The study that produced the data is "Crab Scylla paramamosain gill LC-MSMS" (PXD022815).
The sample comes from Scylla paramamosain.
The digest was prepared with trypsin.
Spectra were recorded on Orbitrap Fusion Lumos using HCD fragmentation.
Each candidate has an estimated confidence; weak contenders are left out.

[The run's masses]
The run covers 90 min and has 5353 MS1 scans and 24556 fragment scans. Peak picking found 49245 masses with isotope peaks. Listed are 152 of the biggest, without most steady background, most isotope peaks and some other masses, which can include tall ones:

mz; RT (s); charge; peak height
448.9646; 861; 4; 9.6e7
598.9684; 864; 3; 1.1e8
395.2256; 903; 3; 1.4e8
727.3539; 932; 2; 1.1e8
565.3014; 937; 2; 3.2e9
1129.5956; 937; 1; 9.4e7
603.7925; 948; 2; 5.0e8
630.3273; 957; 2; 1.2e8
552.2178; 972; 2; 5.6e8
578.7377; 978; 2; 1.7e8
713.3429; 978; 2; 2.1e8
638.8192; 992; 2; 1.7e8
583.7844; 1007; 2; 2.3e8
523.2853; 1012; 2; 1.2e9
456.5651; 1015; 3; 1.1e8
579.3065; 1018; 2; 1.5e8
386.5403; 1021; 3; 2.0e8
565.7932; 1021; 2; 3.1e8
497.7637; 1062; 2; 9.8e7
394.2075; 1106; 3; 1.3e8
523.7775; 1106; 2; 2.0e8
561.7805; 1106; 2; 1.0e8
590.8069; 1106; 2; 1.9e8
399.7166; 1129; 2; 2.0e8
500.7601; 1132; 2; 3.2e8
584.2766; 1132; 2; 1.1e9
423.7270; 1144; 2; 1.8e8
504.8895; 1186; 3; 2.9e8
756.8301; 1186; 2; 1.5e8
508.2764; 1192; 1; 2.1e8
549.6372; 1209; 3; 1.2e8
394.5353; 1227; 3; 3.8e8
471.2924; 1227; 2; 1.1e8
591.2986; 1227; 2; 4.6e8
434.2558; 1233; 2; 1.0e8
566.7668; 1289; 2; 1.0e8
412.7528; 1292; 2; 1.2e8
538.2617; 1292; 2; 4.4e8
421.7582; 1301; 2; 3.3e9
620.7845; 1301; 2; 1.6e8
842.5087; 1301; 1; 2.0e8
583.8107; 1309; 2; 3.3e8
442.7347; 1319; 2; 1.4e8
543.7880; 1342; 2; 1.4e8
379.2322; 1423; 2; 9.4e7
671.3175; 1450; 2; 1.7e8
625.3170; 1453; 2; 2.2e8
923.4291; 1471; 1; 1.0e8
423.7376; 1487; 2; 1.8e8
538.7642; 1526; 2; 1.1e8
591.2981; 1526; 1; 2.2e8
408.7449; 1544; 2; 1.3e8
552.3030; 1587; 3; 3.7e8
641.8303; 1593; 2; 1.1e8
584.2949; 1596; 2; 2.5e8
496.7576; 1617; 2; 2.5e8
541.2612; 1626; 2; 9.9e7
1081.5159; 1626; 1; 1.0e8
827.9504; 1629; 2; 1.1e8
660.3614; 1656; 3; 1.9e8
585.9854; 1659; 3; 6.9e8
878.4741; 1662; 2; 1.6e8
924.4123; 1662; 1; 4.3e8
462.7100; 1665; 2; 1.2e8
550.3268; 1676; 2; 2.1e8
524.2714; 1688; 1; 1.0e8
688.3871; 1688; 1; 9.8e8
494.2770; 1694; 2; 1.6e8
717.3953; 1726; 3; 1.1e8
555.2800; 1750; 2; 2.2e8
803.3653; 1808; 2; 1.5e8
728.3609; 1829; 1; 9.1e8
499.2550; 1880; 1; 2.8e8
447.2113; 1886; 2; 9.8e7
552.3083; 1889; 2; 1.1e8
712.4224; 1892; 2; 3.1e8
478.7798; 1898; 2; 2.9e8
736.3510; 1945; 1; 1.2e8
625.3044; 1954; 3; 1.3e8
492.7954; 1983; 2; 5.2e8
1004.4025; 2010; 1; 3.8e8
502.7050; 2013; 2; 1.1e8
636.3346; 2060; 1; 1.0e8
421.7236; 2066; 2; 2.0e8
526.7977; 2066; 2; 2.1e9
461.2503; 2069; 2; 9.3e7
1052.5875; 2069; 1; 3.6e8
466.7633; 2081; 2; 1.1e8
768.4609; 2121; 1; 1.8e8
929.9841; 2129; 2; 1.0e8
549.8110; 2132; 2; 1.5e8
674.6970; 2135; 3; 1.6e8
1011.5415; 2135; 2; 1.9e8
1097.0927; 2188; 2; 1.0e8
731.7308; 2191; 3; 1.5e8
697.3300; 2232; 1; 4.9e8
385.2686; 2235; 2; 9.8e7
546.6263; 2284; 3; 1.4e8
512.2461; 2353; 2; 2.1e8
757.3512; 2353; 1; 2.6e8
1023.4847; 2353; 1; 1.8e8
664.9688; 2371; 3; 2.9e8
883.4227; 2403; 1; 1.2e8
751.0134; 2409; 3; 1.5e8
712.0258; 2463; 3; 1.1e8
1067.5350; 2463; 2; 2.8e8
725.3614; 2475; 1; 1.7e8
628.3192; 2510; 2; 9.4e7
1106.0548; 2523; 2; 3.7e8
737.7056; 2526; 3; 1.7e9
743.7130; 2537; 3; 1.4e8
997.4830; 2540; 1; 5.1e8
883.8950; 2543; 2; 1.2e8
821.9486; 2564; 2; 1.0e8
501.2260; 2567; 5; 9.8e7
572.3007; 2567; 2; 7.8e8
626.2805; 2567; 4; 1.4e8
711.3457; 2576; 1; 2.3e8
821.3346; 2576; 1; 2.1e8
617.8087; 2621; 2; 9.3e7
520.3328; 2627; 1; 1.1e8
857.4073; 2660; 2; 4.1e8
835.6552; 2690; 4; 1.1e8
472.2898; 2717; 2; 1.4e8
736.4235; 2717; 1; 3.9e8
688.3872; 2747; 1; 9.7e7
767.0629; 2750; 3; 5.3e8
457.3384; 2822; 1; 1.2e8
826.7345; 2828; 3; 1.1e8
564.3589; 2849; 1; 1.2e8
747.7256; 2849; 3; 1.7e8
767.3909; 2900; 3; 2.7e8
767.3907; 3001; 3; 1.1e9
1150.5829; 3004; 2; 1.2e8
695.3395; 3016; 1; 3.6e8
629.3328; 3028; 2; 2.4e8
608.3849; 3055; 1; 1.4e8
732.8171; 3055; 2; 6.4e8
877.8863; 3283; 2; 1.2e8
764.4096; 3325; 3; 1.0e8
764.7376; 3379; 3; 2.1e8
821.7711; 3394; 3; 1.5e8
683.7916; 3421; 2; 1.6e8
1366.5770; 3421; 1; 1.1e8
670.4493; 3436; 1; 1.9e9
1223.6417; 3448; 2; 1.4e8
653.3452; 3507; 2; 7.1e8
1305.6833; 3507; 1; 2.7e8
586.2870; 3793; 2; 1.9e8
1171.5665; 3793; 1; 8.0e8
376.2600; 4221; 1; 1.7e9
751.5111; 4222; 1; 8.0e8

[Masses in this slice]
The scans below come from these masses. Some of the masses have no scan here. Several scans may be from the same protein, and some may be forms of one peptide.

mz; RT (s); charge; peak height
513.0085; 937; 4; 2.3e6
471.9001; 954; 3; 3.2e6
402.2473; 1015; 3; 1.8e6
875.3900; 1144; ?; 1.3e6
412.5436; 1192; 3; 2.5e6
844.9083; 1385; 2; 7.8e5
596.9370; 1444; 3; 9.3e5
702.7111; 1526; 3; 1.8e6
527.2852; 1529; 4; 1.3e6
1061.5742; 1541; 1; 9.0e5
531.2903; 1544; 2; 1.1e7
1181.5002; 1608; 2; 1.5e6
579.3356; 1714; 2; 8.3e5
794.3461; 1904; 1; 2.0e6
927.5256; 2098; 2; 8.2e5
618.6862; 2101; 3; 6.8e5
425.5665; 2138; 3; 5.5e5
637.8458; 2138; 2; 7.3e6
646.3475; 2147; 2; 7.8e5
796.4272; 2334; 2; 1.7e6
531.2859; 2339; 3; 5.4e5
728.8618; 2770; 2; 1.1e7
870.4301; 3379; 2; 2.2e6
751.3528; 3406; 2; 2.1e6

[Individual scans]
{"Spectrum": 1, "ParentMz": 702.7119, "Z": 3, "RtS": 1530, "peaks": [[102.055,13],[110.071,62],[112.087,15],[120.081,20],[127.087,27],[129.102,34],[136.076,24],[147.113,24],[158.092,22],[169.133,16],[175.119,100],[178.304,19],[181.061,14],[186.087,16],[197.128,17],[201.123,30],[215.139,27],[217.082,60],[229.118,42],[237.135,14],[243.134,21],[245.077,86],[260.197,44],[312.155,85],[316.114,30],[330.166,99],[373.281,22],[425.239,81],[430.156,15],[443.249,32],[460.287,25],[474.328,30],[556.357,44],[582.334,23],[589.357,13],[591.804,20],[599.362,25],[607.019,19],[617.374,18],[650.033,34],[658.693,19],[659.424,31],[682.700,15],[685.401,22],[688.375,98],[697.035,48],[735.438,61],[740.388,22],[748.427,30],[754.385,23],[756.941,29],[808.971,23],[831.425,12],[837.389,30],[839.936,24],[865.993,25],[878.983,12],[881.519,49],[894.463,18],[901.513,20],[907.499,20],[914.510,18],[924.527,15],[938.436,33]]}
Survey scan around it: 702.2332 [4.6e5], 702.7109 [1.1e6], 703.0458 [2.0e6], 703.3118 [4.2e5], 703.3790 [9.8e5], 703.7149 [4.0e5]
Top candidate: DEANFPRPVRPVEPGK[Carbamyl]VR
Chance of being right: 35%
Not ruled out: something unlisted (prob. 65%)
Protein: ATP synthase subunit b (O3P69_016111, A0AAW0TA60), if the peptide is right
Fragment annotation: 102.06 [imm E], 112.09 [imm R-NH3], 120.08 [imm F], 158.09 [y1-NH3+], 175.12 [y1+], 217.08 [a2+], 245.08 [b2+], 316.11 [b3+], 430.16 [b4+], 582.33 [y5-NH3+], 591.80 [b10++], 599.36 [y5+], 697.04 [prec-NH3+++], 754.39 [b13++], 756.94 [y13-NH3++], 831.43 [b15++], 907.50 [y8-NH3+], 924.53 [y8+]

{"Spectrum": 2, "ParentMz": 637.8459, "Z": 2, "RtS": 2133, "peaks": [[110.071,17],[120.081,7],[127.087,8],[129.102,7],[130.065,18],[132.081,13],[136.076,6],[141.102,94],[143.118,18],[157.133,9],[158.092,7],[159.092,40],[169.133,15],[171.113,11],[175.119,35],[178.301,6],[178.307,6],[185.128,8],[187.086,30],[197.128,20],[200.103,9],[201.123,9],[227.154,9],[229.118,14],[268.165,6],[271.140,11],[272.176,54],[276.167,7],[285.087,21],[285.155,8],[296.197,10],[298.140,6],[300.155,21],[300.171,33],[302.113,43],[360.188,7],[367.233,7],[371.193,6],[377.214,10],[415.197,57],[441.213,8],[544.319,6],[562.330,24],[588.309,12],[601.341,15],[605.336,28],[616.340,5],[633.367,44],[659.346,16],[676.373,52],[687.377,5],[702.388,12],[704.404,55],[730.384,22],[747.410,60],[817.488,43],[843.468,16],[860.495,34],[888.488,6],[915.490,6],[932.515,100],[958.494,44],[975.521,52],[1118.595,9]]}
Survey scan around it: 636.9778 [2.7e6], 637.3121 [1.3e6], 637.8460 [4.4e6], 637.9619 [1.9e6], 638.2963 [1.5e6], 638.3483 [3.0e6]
Top candidate: LWDLAAGK[Carbamyl]TTR
Chance of being right: 85%
Not ruled out: something unlisted (prob. 15%)
Protein: Small ribosomal subunit protein RACK1 (O3P69_009504, A0A068CA57)
Fragment annotation: 157.13 [internal-LA-CO], 158.09 [y1-NH3+], 159.09 [imm W], 175.12 [y1+], 185.13 [internal-LA], 200.10 [internal-AAG], 201.12 [internal-DL-CO], 229.12 [internal-DL], 272.18 [a2+], 276.17 [y2+], 300.16 [internal-DLA], 300.17 [b2+], 302.11 [internal-WD], 360.19 [y3-NH3+], 371.19 [internal-DLAA], 377.21 [y3+], 415.20 [b3+], 588.31 [y5-NH3+], 605.34 [y5+], 659.35 [y6-NH3+], 676.37 [y6+], 730.38 [y7-NH3+], 747.41 [y7+], 843.47 [y8-NH3+], 860.50 [y8+], 958.49 [y9-NH3+], 975.52 [y9+]

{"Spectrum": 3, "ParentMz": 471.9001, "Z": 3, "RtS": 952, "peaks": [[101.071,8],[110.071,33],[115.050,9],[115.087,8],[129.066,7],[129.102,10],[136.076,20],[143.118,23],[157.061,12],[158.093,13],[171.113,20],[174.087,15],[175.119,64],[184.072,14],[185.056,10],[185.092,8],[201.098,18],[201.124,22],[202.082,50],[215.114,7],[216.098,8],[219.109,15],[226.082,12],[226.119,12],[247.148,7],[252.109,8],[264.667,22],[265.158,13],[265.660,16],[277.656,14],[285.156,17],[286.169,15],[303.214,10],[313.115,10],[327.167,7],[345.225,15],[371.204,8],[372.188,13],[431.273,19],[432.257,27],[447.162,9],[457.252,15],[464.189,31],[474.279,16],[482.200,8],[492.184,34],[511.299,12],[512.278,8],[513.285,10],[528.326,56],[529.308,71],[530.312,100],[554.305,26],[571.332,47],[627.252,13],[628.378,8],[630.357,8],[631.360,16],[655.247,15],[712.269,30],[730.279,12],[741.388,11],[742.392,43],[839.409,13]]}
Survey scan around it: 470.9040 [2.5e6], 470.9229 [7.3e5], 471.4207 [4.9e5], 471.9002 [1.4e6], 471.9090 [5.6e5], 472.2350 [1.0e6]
Top candidate: EENHYGIPQK[Carbamyl]R
Chance of being right: 40%
Not ruled out: something unlisted (prob. 60%)
Protein: Small ribosomal subunit protein RACK1 (O3P69_009504, A0A068CA57), if the peptide is right
Fragment annotation: 101.07 [imm Q], 110.07 [imm H], 136.08 [imm Y], 158.09 [y1-NH3+], 175.12 [y1+], 277.66 [y4-NH3++], 286.17 [y4++], 457.25 [y3-NH3+], 474.28 [y3+], 492.18 [b4-H2O+], 554.31 [y4-NH3+], 571.33 [y4+], 655.25 [b5-H2O+], 712.27 [b6-H2O+], 730.28 [b6+]

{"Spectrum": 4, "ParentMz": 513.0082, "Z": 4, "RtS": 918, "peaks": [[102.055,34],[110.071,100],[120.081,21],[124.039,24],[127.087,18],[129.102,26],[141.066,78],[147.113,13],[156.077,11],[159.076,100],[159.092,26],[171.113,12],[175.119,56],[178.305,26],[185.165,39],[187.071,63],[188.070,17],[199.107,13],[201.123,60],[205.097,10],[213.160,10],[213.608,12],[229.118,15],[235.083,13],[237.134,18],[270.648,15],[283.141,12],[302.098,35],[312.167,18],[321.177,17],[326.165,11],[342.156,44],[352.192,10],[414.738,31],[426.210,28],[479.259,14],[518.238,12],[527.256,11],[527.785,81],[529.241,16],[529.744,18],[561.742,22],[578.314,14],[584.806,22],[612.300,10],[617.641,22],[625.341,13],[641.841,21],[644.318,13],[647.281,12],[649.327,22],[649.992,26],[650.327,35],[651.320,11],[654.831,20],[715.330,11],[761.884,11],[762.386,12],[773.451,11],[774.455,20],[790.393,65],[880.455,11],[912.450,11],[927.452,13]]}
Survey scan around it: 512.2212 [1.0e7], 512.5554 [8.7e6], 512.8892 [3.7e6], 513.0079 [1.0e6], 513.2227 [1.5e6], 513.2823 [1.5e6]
Top candidate: TPGRDPQENPESVVRPDR
Chance of being right: 99%
Protein: Ras-related protein Rab-10 (O3P69_000899, A0AAW0USH7)
Fragment annotation: 102.06 [imm E], 171.11 [a2+], 175.12 [y1+], 199.11 [b2+], 352.19 [y9+++], 414.74 [y7++], 426.21 [internal-PGRD], 479.26 [y8++], 527.26 [b5+], 527.79 [y9++], 584.81 [y10++], 617.64 [y16+++], 625.34 [y5-NH3+], 649.33 [y11++], 649.99 [y17+++], 650.33 [y17+++ isotope], 651.32 [internal-PGRDPQ], 761.88 [y13++], 762.39 [y13++ isotope]

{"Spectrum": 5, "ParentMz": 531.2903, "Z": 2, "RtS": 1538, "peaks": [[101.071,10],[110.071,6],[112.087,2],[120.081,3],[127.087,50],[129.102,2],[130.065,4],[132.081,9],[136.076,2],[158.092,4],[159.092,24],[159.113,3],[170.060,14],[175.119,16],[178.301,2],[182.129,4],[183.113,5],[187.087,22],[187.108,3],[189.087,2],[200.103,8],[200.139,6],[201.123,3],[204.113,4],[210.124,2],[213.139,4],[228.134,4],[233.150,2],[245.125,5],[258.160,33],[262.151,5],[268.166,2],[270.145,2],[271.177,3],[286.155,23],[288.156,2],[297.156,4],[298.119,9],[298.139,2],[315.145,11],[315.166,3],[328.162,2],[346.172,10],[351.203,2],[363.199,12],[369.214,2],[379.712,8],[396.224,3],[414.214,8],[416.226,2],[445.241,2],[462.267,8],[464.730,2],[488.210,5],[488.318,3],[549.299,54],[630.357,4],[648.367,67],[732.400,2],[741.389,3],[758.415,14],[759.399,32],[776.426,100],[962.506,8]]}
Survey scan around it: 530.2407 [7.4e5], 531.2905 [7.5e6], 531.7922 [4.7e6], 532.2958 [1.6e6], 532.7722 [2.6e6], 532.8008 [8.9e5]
Top candidate: VWQVSVTSR
Chance of being right: 99%
Protein: Small ribosomal subunit protein RACK1 (O3P69_009504, A0A068CA57)
Fragment annotation: 101.07 [imm Q], 112.09 [imm R-NH3], 158.09 [y1-NH3+], 159.09 [imm W], 159.11 [internal-VS-CO], 175.12 [y1+], 183.11 [internal-VT-H2O], 187.11 [internal-VS], 189.09 [internal-TS], 200.14 [internal-QV-CO], 201.12 [internal-VT], 228.13 [internal-QV], 245.13 [y2-NH3+], 258.16 [a2+], 262.15 [y2+], 270.15 [internal-SVT-H2O], 286.16 [b2+], 288.16 [internal-SVT], 297.16 [internal-QVS-H2O], 315.15 [internal-WQ], 315.17 [internal-QVS], 346.17 [y3-NH3+], 363.20 [y3+], 379.71 [y7-H2O++], 414.21 [b3+], 445.24 [y4-NH3+], 462.27 [y4+], 549.30 [y5+], 630.36 [y6-H2O+], 648.37 [y6+], 758.42 [y7-H2O+], 759.40 [y7-NH3+], 776.43 [y7+], 962.51 [y8+]

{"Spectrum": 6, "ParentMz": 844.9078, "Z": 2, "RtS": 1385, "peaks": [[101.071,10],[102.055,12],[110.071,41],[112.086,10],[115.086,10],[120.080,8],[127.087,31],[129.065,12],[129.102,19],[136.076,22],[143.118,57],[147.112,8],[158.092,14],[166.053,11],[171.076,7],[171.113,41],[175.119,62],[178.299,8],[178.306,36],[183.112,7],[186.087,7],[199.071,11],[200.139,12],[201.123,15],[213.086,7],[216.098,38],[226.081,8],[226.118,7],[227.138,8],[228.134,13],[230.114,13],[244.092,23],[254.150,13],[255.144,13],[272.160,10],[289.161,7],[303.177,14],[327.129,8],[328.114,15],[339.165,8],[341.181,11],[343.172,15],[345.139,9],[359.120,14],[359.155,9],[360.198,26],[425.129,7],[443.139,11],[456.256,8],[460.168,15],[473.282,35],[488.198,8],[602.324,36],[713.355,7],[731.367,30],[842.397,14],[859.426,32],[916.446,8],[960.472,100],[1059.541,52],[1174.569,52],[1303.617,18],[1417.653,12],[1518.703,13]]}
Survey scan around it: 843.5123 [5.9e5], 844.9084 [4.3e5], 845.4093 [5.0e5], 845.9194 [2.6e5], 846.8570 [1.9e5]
Top candidate: AVTNEDVTQEELGGAR
Chance of being right: 99%
Protein: Propionyl-CoA carboxylase beta chain, mitochondrial (O3P69_013873, A0AAW0SQ90)
Fragment annotation: 101.07 [imm Q], 102.06 [imm E], 112.09 [imm R-NH3], 129.07 [internal-GA], 143.12 [a2+], 158.09 [y1-NH3+], 171.11 [b2+], 175.12 [y1+], 183.11 [internal-VT-H2O], 186.09 [internal-GGA], 201.12 [internal-VT], 216.10 [internal-TN], 226.08 [internal-NE-H2O], 228.13 [internal-LGG], 230.11 [internal-TQ], 244.09 [internal-NE], 254.15 [b3-H2O+], 272.16 [b3+], 303.18 [y3+], 327.13 [internal-TNE-H2O], 343.17 [y4-NH3+], 345.14 [internal-TNE], 359.12 [internal-NED], 359.16 [internal-TQE], 360.20 [y4+], 456.26 [y5-NH3+], 460.17 [internal-TNED], 473.28 [y5+], 488.20 [internal-TQEE], 602.32 [y6+], 713.36 [y7-H2O+], 731.37 [y7+], 842.40 [y8-NH3+], 859.43 [y8+], 960.47 [y9+], 1059.54 [y10+], 1174.57 [y11+], 1303.62 [y12+], 1417.65 [y13+], 1518.70 [y14+]

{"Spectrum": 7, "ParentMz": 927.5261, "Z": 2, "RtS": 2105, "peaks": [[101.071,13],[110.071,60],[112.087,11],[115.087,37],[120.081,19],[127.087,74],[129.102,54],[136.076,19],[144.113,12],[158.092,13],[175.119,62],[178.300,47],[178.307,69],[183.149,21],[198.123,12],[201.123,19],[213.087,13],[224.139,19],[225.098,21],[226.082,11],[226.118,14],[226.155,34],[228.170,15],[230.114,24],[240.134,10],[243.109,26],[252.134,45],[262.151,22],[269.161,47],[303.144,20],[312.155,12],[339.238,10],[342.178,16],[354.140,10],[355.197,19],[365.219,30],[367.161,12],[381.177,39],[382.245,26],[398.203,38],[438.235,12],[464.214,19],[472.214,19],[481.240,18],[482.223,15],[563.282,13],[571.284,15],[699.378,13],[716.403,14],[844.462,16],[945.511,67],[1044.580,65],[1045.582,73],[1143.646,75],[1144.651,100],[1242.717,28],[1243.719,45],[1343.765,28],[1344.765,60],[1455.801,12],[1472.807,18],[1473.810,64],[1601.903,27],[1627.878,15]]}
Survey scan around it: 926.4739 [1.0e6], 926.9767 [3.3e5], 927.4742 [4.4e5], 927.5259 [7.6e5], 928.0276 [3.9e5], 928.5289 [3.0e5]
Top candidate: IPK[Carbamyl]ETVVVTQNQVISR
Chance of being right: 80%
Not ruled out: [Carbamyl]-IPKETVVVTQNQVISR (prob. 10%)
Protein: Cytochrome P450 302a1, mitochondrial (O3P69_015840, A0AAW0T8F6)
Fragment annotation under the best match: 101.07 [imm Q], 112.09 [imm R-NH3], 158.09 [y1-NH3+], 175.12 [y1+], 183.15 [a2+], 262.15 [y2+], 342.18 [internal-NQV], 365.22 [b3-NH3+], 382.25 [b3+], 398.20 [internal-PK[Carbamyl]E], 472.21 [internal-TQNQ], 699.38 [y6-NH3+], 716.40 [y6+], 844.46 [y7+], 945.51 [y8+], 1044.58 [y9+], 1045.58 [y9+ isotope], 1143.65 [y10+], 1144.65 [y10+ isotope], 1242.72 [y11+], 1343.77 [y12+], 1472.81 [y13+]

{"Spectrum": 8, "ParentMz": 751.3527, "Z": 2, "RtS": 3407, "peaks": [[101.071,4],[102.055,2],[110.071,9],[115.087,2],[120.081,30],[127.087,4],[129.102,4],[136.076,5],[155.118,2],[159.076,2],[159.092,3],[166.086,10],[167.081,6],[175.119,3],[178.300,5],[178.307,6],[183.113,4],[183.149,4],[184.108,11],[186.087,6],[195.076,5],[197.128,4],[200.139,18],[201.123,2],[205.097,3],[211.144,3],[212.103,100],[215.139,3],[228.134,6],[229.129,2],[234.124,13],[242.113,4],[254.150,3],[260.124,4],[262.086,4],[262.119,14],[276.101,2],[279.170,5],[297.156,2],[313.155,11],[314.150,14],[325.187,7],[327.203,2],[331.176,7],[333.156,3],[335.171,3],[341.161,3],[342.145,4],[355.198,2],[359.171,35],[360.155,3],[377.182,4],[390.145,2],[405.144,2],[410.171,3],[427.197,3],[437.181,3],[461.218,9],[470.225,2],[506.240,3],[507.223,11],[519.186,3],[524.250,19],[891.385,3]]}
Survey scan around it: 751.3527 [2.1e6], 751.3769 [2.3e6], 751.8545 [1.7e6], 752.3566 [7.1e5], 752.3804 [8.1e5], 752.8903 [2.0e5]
Top candidate: TGTINM[Oxidation]QEFGQLF
Chance of being right: 75%
Not ruled out: something unlisted (prob. 25%)
Protein: EF-hand domain-containing protein (O3P69_013043, A0AAW0TUB6), if the peptide is right
Fragment annotation: 101.07 [imm Q], 102.06 [imm E], 120.08 [imm F], 159.08 [b2+], 166.09 [y1+], 242.11 [b3-H2O+], 260.12 [b3+], 279.17 [y2+], 355.20 [b4-H2O+], 470.23 [b5-NH3+], 891.39 [b8+]

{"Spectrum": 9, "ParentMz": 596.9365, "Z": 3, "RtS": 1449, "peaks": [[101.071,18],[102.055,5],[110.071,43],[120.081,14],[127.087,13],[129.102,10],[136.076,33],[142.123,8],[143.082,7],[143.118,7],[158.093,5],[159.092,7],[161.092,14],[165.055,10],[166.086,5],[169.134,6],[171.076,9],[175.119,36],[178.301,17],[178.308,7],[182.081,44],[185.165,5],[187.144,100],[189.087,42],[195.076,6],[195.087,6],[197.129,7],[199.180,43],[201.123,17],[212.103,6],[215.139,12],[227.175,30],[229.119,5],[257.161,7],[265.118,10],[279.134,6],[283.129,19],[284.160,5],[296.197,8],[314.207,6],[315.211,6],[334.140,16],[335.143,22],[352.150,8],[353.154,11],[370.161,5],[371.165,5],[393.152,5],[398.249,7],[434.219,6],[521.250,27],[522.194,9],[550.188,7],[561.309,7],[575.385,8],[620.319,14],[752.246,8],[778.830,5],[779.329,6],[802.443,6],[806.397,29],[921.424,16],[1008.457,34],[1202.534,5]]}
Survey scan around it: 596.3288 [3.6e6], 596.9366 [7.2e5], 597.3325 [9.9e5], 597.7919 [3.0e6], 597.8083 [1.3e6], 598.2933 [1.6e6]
Top candidate: TIQEDGHSDWVSC[Carbamidomethyl]VR
Chance of being right: 99%
Protein: Small ribosomal subunit protein RACK1 (O3P69_009504, A0A068CA57)
Fragment annotation: 101.07 [imm Q], 102.06 [imm E], 110.07 [imm H], 158.09 [y1-NH3+], 159.09 [imm W], 175.12 [y1+], 187.14 [a2+], 197.13 [b2-H2O+], 215.14 [b2+], 257.16 [y2-NH3+], 434.22 [y3+], 521.25 [y4+], 620.32 [y5+], 778.83 [y13-H2O++], 779.33 [y13-NH3++], 806.40 [y6+], 921.42 [y7+], 1008.46 [y8+], 1202.53 [y10+]

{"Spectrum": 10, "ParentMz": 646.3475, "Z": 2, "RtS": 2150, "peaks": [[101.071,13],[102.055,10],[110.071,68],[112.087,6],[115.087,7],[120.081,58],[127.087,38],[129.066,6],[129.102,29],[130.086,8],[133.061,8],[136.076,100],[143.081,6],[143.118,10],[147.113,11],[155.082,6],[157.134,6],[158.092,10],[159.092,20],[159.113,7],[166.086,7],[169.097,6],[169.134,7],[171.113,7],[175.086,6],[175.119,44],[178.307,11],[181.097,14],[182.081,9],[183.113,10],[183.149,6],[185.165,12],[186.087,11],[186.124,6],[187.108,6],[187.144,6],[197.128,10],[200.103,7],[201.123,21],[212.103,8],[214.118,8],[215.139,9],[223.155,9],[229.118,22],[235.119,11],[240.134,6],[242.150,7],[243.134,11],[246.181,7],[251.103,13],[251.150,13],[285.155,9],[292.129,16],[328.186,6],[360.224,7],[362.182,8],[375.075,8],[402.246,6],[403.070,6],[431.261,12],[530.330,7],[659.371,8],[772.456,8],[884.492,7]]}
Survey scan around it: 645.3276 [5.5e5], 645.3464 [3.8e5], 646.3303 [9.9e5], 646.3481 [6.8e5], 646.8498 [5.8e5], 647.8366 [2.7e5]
Top candidate: LDYQLEVANVK
Chance of being right: 99%
Protein: ATP synthase subunit b (O3P69_016111, A0AAW0TA60)
Fragment annotation: 101.07 [imm Q], 102.06 [imm E], 129.10 [y1-H2O+], 130.09 [y1-NH3+], 136.08 [imm Y], 147.11 [y1+], 201.12 [a2+], 229.12 [b2+], 246.18 [y2+], 285.16 [internal-VAN], 360.22 [y3+], 431.26 [y4+], 530.33 [y5+], 659.37 [y6+], 772.46 [y7+]

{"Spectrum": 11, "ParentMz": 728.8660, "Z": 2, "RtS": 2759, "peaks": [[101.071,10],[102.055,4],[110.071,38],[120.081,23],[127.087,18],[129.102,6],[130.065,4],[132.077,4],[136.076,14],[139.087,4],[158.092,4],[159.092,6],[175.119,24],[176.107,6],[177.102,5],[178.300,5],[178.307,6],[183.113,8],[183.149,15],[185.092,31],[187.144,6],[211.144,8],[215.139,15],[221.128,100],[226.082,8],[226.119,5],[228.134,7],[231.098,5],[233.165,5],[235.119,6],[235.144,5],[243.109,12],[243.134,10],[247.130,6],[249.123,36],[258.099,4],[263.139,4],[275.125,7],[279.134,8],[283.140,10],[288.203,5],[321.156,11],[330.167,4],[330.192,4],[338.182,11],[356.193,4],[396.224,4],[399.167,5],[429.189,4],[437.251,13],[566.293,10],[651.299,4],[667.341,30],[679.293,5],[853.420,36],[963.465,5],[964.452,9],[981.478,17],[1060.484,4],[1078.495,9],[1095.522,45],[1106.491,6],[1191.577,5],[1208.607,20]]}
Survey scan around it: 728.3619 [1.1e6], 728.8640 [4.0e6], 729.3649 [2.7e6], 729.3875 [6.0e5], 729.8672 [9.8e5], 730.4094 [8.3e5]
Top candidate: TFINQWTEVYR
Chance of being right: 99%
Protein: EF-hand domain-containing protein (O3P69_013043, A0AAW0TUB6)
Fragment annotation: 101.07 [imm Q], 102.06 [imm E], 120.08 [imm F], 136.08 [imm Y], 158.09 [y1-NH3+], 159.09 [imm W], 175.12 [y1+], 221.13 [a2+], 228.13 [internal-IN], 231.10 [internal-TE], 235.14 [internal-VY-CO], 243.11 [internal-NQ], 249.12 [b2+], 263.14 [internal-VY], 321.16 [y2-NH3+], 330.17 [internal-TEV], 338.18 [y2+], 356.19 [internal-INQ], 429.19 [internal-NQW], 437.25 [y3+], 566.29 [y4+], 667.34 [y5+], 853.42 [y6+], 963.47 [y7-H2O+], 964.45 [y7-NH3+], 981.48 [y7+], 1078.50 [y8-NH3+], 1095.52 [y8+], 1191.58 [y9-NH3+], 1208.61 [y9+]

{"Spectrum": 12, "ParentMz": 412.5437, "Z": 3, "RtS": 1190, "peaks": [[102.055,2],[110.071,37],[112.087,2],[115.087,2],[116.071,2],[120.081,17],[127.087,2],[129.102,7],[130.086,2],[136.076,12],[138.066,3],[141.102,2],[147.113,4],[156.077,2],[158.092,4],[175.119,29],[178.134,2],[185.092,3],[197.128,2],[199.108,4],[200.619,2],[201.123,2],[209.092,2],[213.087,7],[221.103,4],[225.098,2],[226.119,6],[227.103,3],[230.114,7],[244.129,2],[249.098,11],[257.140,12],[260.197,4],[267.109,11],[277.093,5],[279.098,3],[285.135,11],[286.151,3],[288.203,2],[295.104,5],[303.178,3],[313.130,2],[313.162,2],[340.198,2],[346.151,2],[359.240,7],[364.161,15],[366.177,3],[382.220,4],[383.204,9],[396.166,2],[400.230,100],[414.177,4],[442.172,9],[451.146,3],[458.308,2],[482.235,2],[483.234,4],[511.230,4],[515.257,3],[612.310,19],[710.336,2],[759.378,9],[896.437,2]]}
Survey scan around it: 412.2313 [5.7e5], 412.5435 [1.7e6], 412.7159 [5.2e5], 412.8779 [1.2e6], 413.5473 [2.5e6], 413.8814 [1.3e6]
Top candidate: LPEHFPDPQR
Chance of being right: 99%
Protein: Cytochrome P450 302a1, mitochondrial (O3P69_015840, A0AAW0T8F6)
Fragment annotation: 102.06 [imm E], 110.07 [imm H], 112.09 [imm R-NH3], 120.08 [imm F], 158.09 [y1-NH3+], 175.12 [y1+], 185.09 [internal-PD-CO], 199.11 [internal-PE-CO], 200.62 [y3++], 209.09 [internal-PE-H2O], 213.09 [internal-PD], 226.12 [internal-PQ], 227.10 [internal-PE], 249.10 [internal-EH-H2O], 257.14 [internal-HF-CO], 267.11 [internal-EH], 285.14 [internal-HF], 286.15 [y2-NH3+], 303.18 [y2+], 346.15 [internal-PEH-H2O], 364.16 [internal-PEH], 382.22 [y3-H2O+], 383.20 [y3-NH3+], 396.17 [internal-EHF-H2O], 400.23 [y3+], 414.18 [internal-EHF], 511.23 [internal-PEHF], 515.26 [y4+], 612.31 [y5+], 759.38 [y6+], 896.44 [y7+]

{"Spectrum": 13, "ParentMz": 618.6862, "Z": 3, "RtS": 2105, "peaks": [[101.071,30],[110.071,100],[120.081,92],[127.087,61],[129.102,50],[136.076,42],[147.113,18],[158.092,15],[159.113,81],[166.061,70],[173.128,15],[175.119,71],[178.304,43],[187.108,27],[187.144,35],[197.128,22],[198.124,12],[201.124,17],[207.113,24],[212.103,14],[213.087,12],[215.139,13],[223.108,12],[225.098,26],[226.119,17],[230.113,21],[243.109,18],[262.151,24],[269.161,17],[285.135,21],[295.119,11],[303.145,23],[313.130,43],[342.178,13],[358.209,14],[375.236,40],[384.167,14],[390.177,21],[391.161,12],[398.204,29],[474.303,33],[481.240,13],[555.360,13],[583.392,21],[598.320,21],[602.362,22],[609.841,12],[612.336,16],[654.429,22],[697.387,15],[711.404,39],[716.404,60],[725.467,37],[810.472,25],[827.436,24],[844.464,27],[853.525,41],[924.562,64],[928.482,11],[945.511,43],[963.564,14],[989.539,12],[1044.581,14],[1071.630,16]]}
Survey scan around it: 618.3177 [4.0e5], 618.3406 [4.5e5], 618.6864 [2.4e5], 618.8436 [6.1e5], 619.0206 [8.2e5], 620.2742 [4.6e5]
Top candidate: IPK[Carbamyl]ETVVVTQNQVISR
Chance of being right: 60%
Not ruled out: [Carbamyl]-IPKETVVVTQNQVISR (prob. 25%); something unlisted (prob. 15%)
Protein: Cytochrome P450 302a1, mitochondrial (O3P69_015840, A0AAW0T8F6)
Fragment annotation under the best match: 101.07 [imm Q], 158.09 [y1-NH3+], 175.12 [y1+], 262.15 [y2+], 342.18 [internal-NQV], 358.21 [y3-NH3+], 375.24 [y3+], 398.20 [internal-PK[Carbamyl]E], 474.30 [y4+], 598.32 [internal-PK[Carbamyl]ETV], 602.36 [y5+], 612.34 [b5+], 697.39 [internal-PK[Carbamyl]ETVV], 711.40 [b6+], 716.40 [y6+], 810.47 [b7+], 827.44 [y7-NH3+], 844.46 [y7+], 928.48 [y8-NH3+], 945.51 [y8+], 1044.58 [y9+]

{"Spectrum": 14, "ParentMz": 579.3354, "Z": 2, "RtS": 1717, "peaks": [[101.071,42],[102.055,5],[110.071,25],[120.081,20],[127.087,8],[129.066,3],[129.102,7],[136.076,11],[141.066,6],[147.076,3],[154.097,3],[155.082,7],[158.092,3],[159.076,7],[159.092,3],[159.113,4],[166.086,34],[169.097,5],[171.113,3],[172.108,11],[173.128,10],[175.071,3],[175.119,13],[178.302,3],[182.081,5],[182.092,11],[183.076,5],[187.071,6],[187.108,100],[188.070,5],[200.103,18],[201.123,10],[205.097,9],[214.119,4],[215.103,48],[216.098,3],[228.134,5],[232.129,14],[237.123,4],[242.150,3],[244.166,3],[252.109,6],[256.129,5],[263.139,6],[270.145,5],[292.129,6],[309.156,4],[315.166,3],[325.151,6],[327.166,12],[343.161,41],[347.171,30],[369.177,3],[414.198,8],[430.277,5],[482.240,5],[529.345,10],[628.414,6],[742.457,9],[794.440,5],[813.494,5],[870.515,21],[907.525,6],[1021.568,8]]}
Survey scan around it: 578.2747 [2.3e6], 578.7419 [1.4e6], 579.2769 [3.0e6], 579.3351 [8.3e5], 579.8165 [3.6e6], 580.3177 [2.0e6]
Top candidate: SSLGANVVIAAR
Chance of being right: 90%
Protein: 2,4-dienoyl-CoA reductase, mitochondrial (O3P69_002890, A0AAW0UP53)
Fragment annotation: 147.08 [a2+], 158.09 [y1-NH3+], 175.07 [b2+], 175.12 [y1+], 270.15 [b3-H2O+], 327.17 [b4-H2O+], 430.28 [y4+], 529.35 [y5+], 628.41 [y6+], 742.46 [y7+], 813.49 [y8+], 870.52 [y9+]

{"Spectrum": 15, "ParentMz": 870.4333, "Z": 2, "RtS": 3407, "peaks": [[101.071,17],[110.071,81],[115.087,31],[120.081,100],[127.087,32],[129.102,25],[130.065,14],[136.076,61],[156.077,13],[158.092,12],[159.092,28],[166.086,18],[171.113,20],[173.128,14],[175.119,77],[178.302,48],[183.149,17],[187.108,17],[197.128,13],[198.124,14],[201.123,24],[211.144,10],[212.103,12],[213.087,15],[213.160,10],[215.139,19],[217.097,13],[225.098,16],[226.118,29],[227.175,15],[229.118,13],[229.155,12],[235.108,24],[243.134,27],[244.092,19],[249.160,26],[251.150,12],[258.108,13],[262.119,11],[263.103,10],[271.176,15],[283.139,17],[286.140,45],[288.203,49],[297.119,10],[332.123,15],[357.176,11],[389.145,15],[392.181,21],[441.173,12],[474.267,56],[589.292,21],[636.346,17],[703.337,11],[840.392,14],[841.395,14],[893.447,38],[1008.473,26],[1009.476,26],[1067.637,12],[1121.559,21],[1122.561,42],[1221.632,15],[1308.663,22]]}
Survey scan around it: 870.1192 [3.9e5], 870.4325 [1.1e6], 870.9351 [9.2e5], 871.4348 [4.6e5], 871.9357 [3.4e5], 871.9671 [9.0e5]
Top candidate: LGDFSVIDQEFNSIR
Chance of being right: 99%
Protein: SHSP domain-containing protein (O3P69_002130, A0AAW0V4Z8)
Fragment annotation: 101.07 [imm Q], 120.08 [imm F], 158.09 [y1-NH3+], 171.11 [b2+], 175.12 [y1+], 271.18 [y2-NH3+], 286.14 [b3+], 288.20 [y2+], 357.18 [internal-IDQ], 636.35 [y5+], 893.45 [y7+], 1008.47 [y8+], 1009.48 [y8+ isotope], 1121.56 [y9+]

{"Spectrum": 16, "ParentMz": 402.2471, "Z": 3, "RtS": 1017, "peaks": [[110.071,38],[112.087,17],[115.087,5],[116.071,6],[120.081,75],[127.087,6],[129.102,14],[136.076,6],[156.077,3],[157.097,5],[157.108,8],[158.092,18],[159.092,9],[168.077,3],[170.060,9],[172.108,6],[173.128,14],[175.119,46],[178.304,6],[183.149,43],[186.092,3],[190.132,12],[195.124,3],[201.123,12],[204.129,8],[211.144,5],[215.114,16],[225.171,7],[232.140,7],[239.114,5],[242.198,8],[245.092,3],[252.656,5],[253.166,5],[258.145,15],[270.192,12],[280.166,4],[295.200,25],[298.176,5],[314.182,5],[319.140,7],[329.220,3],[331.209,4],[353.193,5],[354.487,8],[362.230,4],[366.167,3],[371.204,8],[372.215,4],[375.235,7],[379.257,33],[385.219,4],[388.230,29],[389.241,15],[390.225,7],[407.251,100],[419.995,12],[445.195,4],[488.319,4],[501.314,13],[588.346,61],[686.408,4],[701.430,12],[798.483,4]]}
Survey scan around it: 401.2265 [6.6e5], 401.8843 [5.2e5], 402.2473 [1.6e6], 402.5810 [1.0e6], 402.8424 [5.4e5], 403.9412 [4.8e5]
Top candidate: RLHPISIGVGR
Chance of being right: 99%
Protein: Cytochrome P450 302a1, mitochondrial (O3P69_015840, A0AAW0T8F6)
Fragment annotation: 110.07 [imm H], 112.09 [imm R-NH3], 127.09 [b2-NH3++], 129.10 [internal-GV-CO], 157.10 [internal-GV], 157.11 [y1-H2O+], 158.09 [y1-NH3+], 173.13 [internal-IS-CO], 175.12 [y1+], 183.15 [internal-PI-CO], 195.12 [b3-H2O++], 201.12 [internal-IS], 204.13 [b3++], 211.14 [internal-PI], 215.11 [y2-NH3+], 232.14 [y2+], 242.20 [a2+], 252.66 [b4++], 253.17 [b2-NH3+], 258.15 [internal-SIG], 270.19 [b2+], 280.17 [internal-PIS-H2O], 298.18 [internal-PIS], 314.18 [y3-NH3+], 331.21 [y3+], 371.20 [y4-NH3+], 379.26 [a3+], 388.23 [y4+], 389.24 [b3-H2O+], 390.23 [b3-NH3+], 407.25 [b3+], 501.31 [y5+], 588.35 [y6+], 686.41 [b6-H2O+], 701.43 [y7+], 798.48 [y8+]

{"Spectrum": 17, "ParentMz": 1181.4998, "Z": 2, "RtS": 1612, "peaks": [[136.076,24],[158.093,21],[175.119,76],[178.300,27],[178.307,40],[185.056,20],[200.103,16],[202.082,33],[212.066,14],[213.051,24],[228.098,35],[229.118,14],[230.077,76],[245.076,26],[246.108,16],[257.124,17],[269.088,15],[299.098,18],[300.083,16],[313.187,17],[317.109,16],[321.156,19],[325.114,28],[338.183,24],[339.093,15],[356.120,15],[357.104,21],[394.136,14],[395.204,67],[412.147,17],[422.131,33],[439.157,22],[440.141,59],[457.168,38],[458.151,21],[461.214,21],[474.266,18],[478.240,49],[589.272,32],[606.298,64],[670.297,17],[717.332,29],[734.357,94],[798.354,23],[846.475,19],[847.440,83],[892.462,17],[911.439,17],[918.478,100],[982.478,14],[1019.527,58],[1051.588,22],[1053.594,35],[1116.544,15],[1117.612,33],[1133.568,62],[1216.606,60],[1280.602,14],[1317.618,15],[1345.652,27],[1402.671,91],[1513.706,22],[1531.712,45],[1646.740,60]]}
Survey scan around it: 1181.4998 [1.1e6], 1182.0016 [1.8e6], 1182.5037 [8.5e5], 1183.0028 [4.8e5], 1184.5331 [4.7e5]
Top candidate: DNSGTIDEGEM[Oxidation]NTALQQM[Oxidation]GYR
Chance of being right: 90%
Protein: EF-hand domain-containing protein (O3P69_013043, A0AAW0TUB6)
Fragment annotation: 136.08 [imm Y], 158.09 [y1-NH3+], 175.12 [y1+], 202.08 [a2+], 212.07 [b2-H2O+], 213.05 [b2-NH3+], 228.10 [internal-SGT-H2O], 230.08 [b2+], 246.11 [internal-SGT], 299.10 [b3-H2O+], 300.08 [b3-NH3+], 313.19 [internal-ALQ], 317.11 [b3+], 321.16 [y2-NH3+], 338.18 [y2+], 356.12 [b4-H2O+], 357.10 [b4-NH3+], 395.20 [y3+], 457.17 [b5-H2O+], 458.15 [b5-NH3+], 478.24 [y4-CH4SO+], 606.30 [y5-CH4SO+], 670.30 [y5+], 734.36 [y6-CH4SO+], 798.35 [y6+], 847.44 [y7-CH4SO+], 911.44 [y7+], 918.48 [y8-CH4SO+], 982.48 [y8+], 1019.53 [y9-CH4SO+], 1133.57 [y10-CH4SO+], 1280.60 [y11-CH4SO+]

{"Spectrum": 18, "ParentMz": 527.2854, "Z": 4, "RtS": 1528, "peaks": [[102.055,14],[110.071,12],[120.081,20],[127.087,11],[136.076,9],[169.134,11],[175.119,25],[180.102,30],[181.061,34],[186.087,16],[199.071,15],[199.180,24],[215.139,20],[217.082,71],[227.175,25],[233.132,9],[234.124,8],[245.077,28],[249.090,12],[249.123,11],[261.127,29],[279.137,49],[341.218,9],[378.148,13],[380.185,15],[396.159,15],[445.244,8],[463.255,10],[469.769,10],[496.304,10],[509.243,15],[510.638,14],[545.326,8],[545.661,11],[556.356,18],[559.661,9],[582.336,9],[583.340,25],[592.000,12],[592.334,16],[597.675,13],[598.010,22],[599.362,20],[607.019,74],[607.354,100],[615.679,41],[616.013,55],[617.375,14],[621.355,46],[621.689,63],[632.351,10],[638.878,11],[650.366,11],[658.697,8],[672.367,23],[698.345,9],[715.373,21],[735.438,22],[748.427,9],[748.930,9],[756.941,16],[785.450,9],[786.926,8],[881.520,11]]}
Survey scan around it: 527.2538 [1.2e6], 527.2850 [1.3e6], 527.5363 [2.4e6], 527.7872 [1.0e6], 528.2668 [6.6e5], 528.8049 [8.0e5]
Top candidate: unknown

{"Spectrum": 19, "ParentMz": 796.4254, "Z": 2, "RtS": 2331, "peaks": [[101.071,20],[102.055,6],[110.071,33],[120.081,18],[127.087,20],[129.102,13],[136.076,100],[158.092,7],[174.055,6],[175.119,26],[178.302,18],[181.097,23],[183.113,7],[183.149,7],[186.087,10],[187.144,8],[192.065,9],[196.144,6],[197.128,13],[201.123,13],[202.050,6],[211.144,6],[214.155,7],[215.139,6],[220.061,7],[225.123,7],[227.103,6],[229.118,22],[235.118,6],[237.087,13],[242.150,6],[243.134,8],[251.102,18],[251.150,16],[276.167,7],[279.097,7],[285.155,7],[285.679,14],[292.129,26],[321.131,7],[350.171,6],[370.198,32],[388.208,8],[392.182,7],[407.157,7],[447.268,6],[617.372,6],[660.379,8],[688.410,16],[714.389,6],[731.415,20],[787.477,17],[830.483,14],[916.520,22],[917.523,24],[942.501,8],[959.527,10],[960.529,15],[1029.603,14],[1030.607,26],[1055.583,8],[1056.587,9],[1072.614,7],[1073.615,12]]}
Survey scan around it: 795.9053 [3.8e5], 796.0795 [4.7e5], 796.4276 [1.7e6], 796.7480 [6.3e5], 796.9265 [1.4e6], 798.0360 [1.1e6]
Relative to scan 10, the neutral mass is about 300.16 Da heavier. The peaks in common include scan 10's b2+. Shifted by that mass: that scan's y1+ to 447.27 (y3+ here), y3+ to 660.38 (y5+ here), y4+ to 731.42 (y6+ here), y5+ to 830.48 (y7+ here), y6+ to 959.53 (y8+ here).
Top candidate: LDYQLEVANVK[Carbamyl]TR
Chance of being right: 90%
Protein: ATP synthase subunit b (O3P69_016111, A0AAW0TA60)
Fragment annotation: 101.07 [imm Q], 102.06 [imm E], 136.08 [imm Y], 158.09 [y1-NH3+], 175.12 [y1+], 201.12 [a2+], 229.12 [b2+], 276.17 [y2+], 285.16 [internal-VAN], 392.18 [b3+], 407.16 [internal-DYQ], 447.27 [y3+], 660.38 [y5+], 714.39 [y6-NH3+], 731.42 [y6+], 830.48 [y7+], 942.50 [y8-NH3+], 959.53 [y8+], 1055.58 [y9-NH3+], 1056.59 [y9-NH3+ isotope], 1072.61 [y9+]

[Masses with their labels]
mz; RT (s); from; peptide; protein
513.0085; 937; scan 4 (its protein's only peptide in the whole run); TPGRDPQENPESVVRPDR; Ras-related protein Rab-10 (A0AAW0USH7) (rests on one peptide)
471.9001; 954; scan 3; EENHYGIPQK[Carbamyl]R (only a guess); Small ribosomal subunit protein RACK1 (A0A068CA57), if the peptide is right
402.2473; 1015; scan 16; RLHPISIGVGR; Cytochrome P450 302a1, mitochondrial (A0AAW0T8F6)
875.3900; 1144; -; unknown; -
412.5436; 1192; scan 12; LPEHFPDPQR; Cytochrome P450 302a1, mitochondrial (A0AAW0T8F6)
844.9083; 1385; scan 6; AVTNEDVTQEELGGAR; Propionyl-CoA carboxylase beta chain, mitochondrial (A0AAW0SQ90)
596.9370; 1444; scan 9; TIQEDGHSDWVSC[Carbamidomethyl]VR; Small ribosomal subunit protein RACK1 (A0A068CA57)
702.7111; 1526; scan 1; DEANFPRPVRPVEPGK[Carbamyl]VR (only a guess); ATP synthase subunit b (A0AAW0TA60), if the peptide is right
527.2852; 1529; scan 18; unknown; -
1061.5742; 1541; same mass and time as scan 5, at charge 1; VWQVSVTSR; Small ribosomal subunit protein RACK1 (A0A068CA57)
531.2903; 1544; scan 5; VWQVSVTSR; Small ribosomal subunit protein RACK1 (A0A068CA57)
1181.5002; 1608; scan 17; DNSGTIDEGEM[Oxidation]NTALQQM[Oxidation]GYR; EF-hand domain-containing protein (A0AAW0TUB6)
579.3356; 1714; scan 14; SSLGANVVIAAR; 2,4-dienoyl-CoA reductase, mitochondrial (A0AAW0UP53)
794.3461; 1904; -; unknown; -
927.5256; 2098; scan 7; IPK[Carbamyl]ETVVVTQNQVISR (site uncertain); Cytochrome P450 302a1, mitochondrial (A0AAW0T8F6)
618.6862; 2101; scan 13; IPK[Carbamyl]ETVVVTQNQVISR (site uncertain); Cytochrome P450 302a1, mitochondrial (A0AAW0T8F6)
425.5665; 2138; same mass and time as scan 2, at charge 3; LWDLAAGK[Carbamyl]TTR; Small ribosomal subunit protein RACK1 (A0A068CA57)
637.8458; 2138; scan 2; LWDLAAGK[Carbamyl]TTR; Small ribosomal subunit protein RACK1 (A0A068CA57)
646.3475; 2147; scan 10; LDYQLEVANVK; ATP synthase subunit b (A0AAW0TA60)
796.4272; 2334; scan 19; LDYQLEVANVK[Carbamyl]TR; ATP synthase subunit b (A0AAW0TA60)
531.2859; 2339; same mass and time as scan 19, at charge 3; LDYQLEVANVK[Carbamyl]TR; ATP synthase subunit b (A0AAW0TA60)
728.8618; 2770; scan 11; TFINQWTEVYR; EF-hand domain-containing protein (A0AAW0TUB6)
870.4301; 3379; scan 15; LGDFSVIDQEFNSIR; SHSP domain-containing protein (A0AAW0V4Z8)
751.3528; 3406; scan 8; TGTINM[Oxidation]QEFGQLF (uncertain); EF-hand domain-containing protein (A0AAW0TUB6), if the peptide is right

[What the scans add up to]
- Scans 2, 5 and 9: 3 peptides of Small ribosomal subunit protein RACK1 (O3P69_009504, A0A068CA57). These scans cover residues 89-99, 141-155 and 309-317 of its 318 residues. Scan 3 may belong here too.
- Scans 7, 12, 13 and 16: 3 peptides of Cytochrome P450 302a1, mitochondrial (O3P69_015840, A0AAW0T8F6). These scans cover residues 410-420 and 433-458 of its 538 residues.
- Scans 10 and 19: 2 peptides of ATP synthase subunit b (O3P69_016111, A0AAW0TA60). These scans cover residues 289-301 of its 342 residues. Scan 1 may belong here too.
- Scans 11 and 17: 2 peptides of EF-hand domain-containing protein (O3P69_013043, A0AAW0TUB6). These scans cover residues 184-194 and 199-219 of its 285 residues. Scan 8 may belong here too.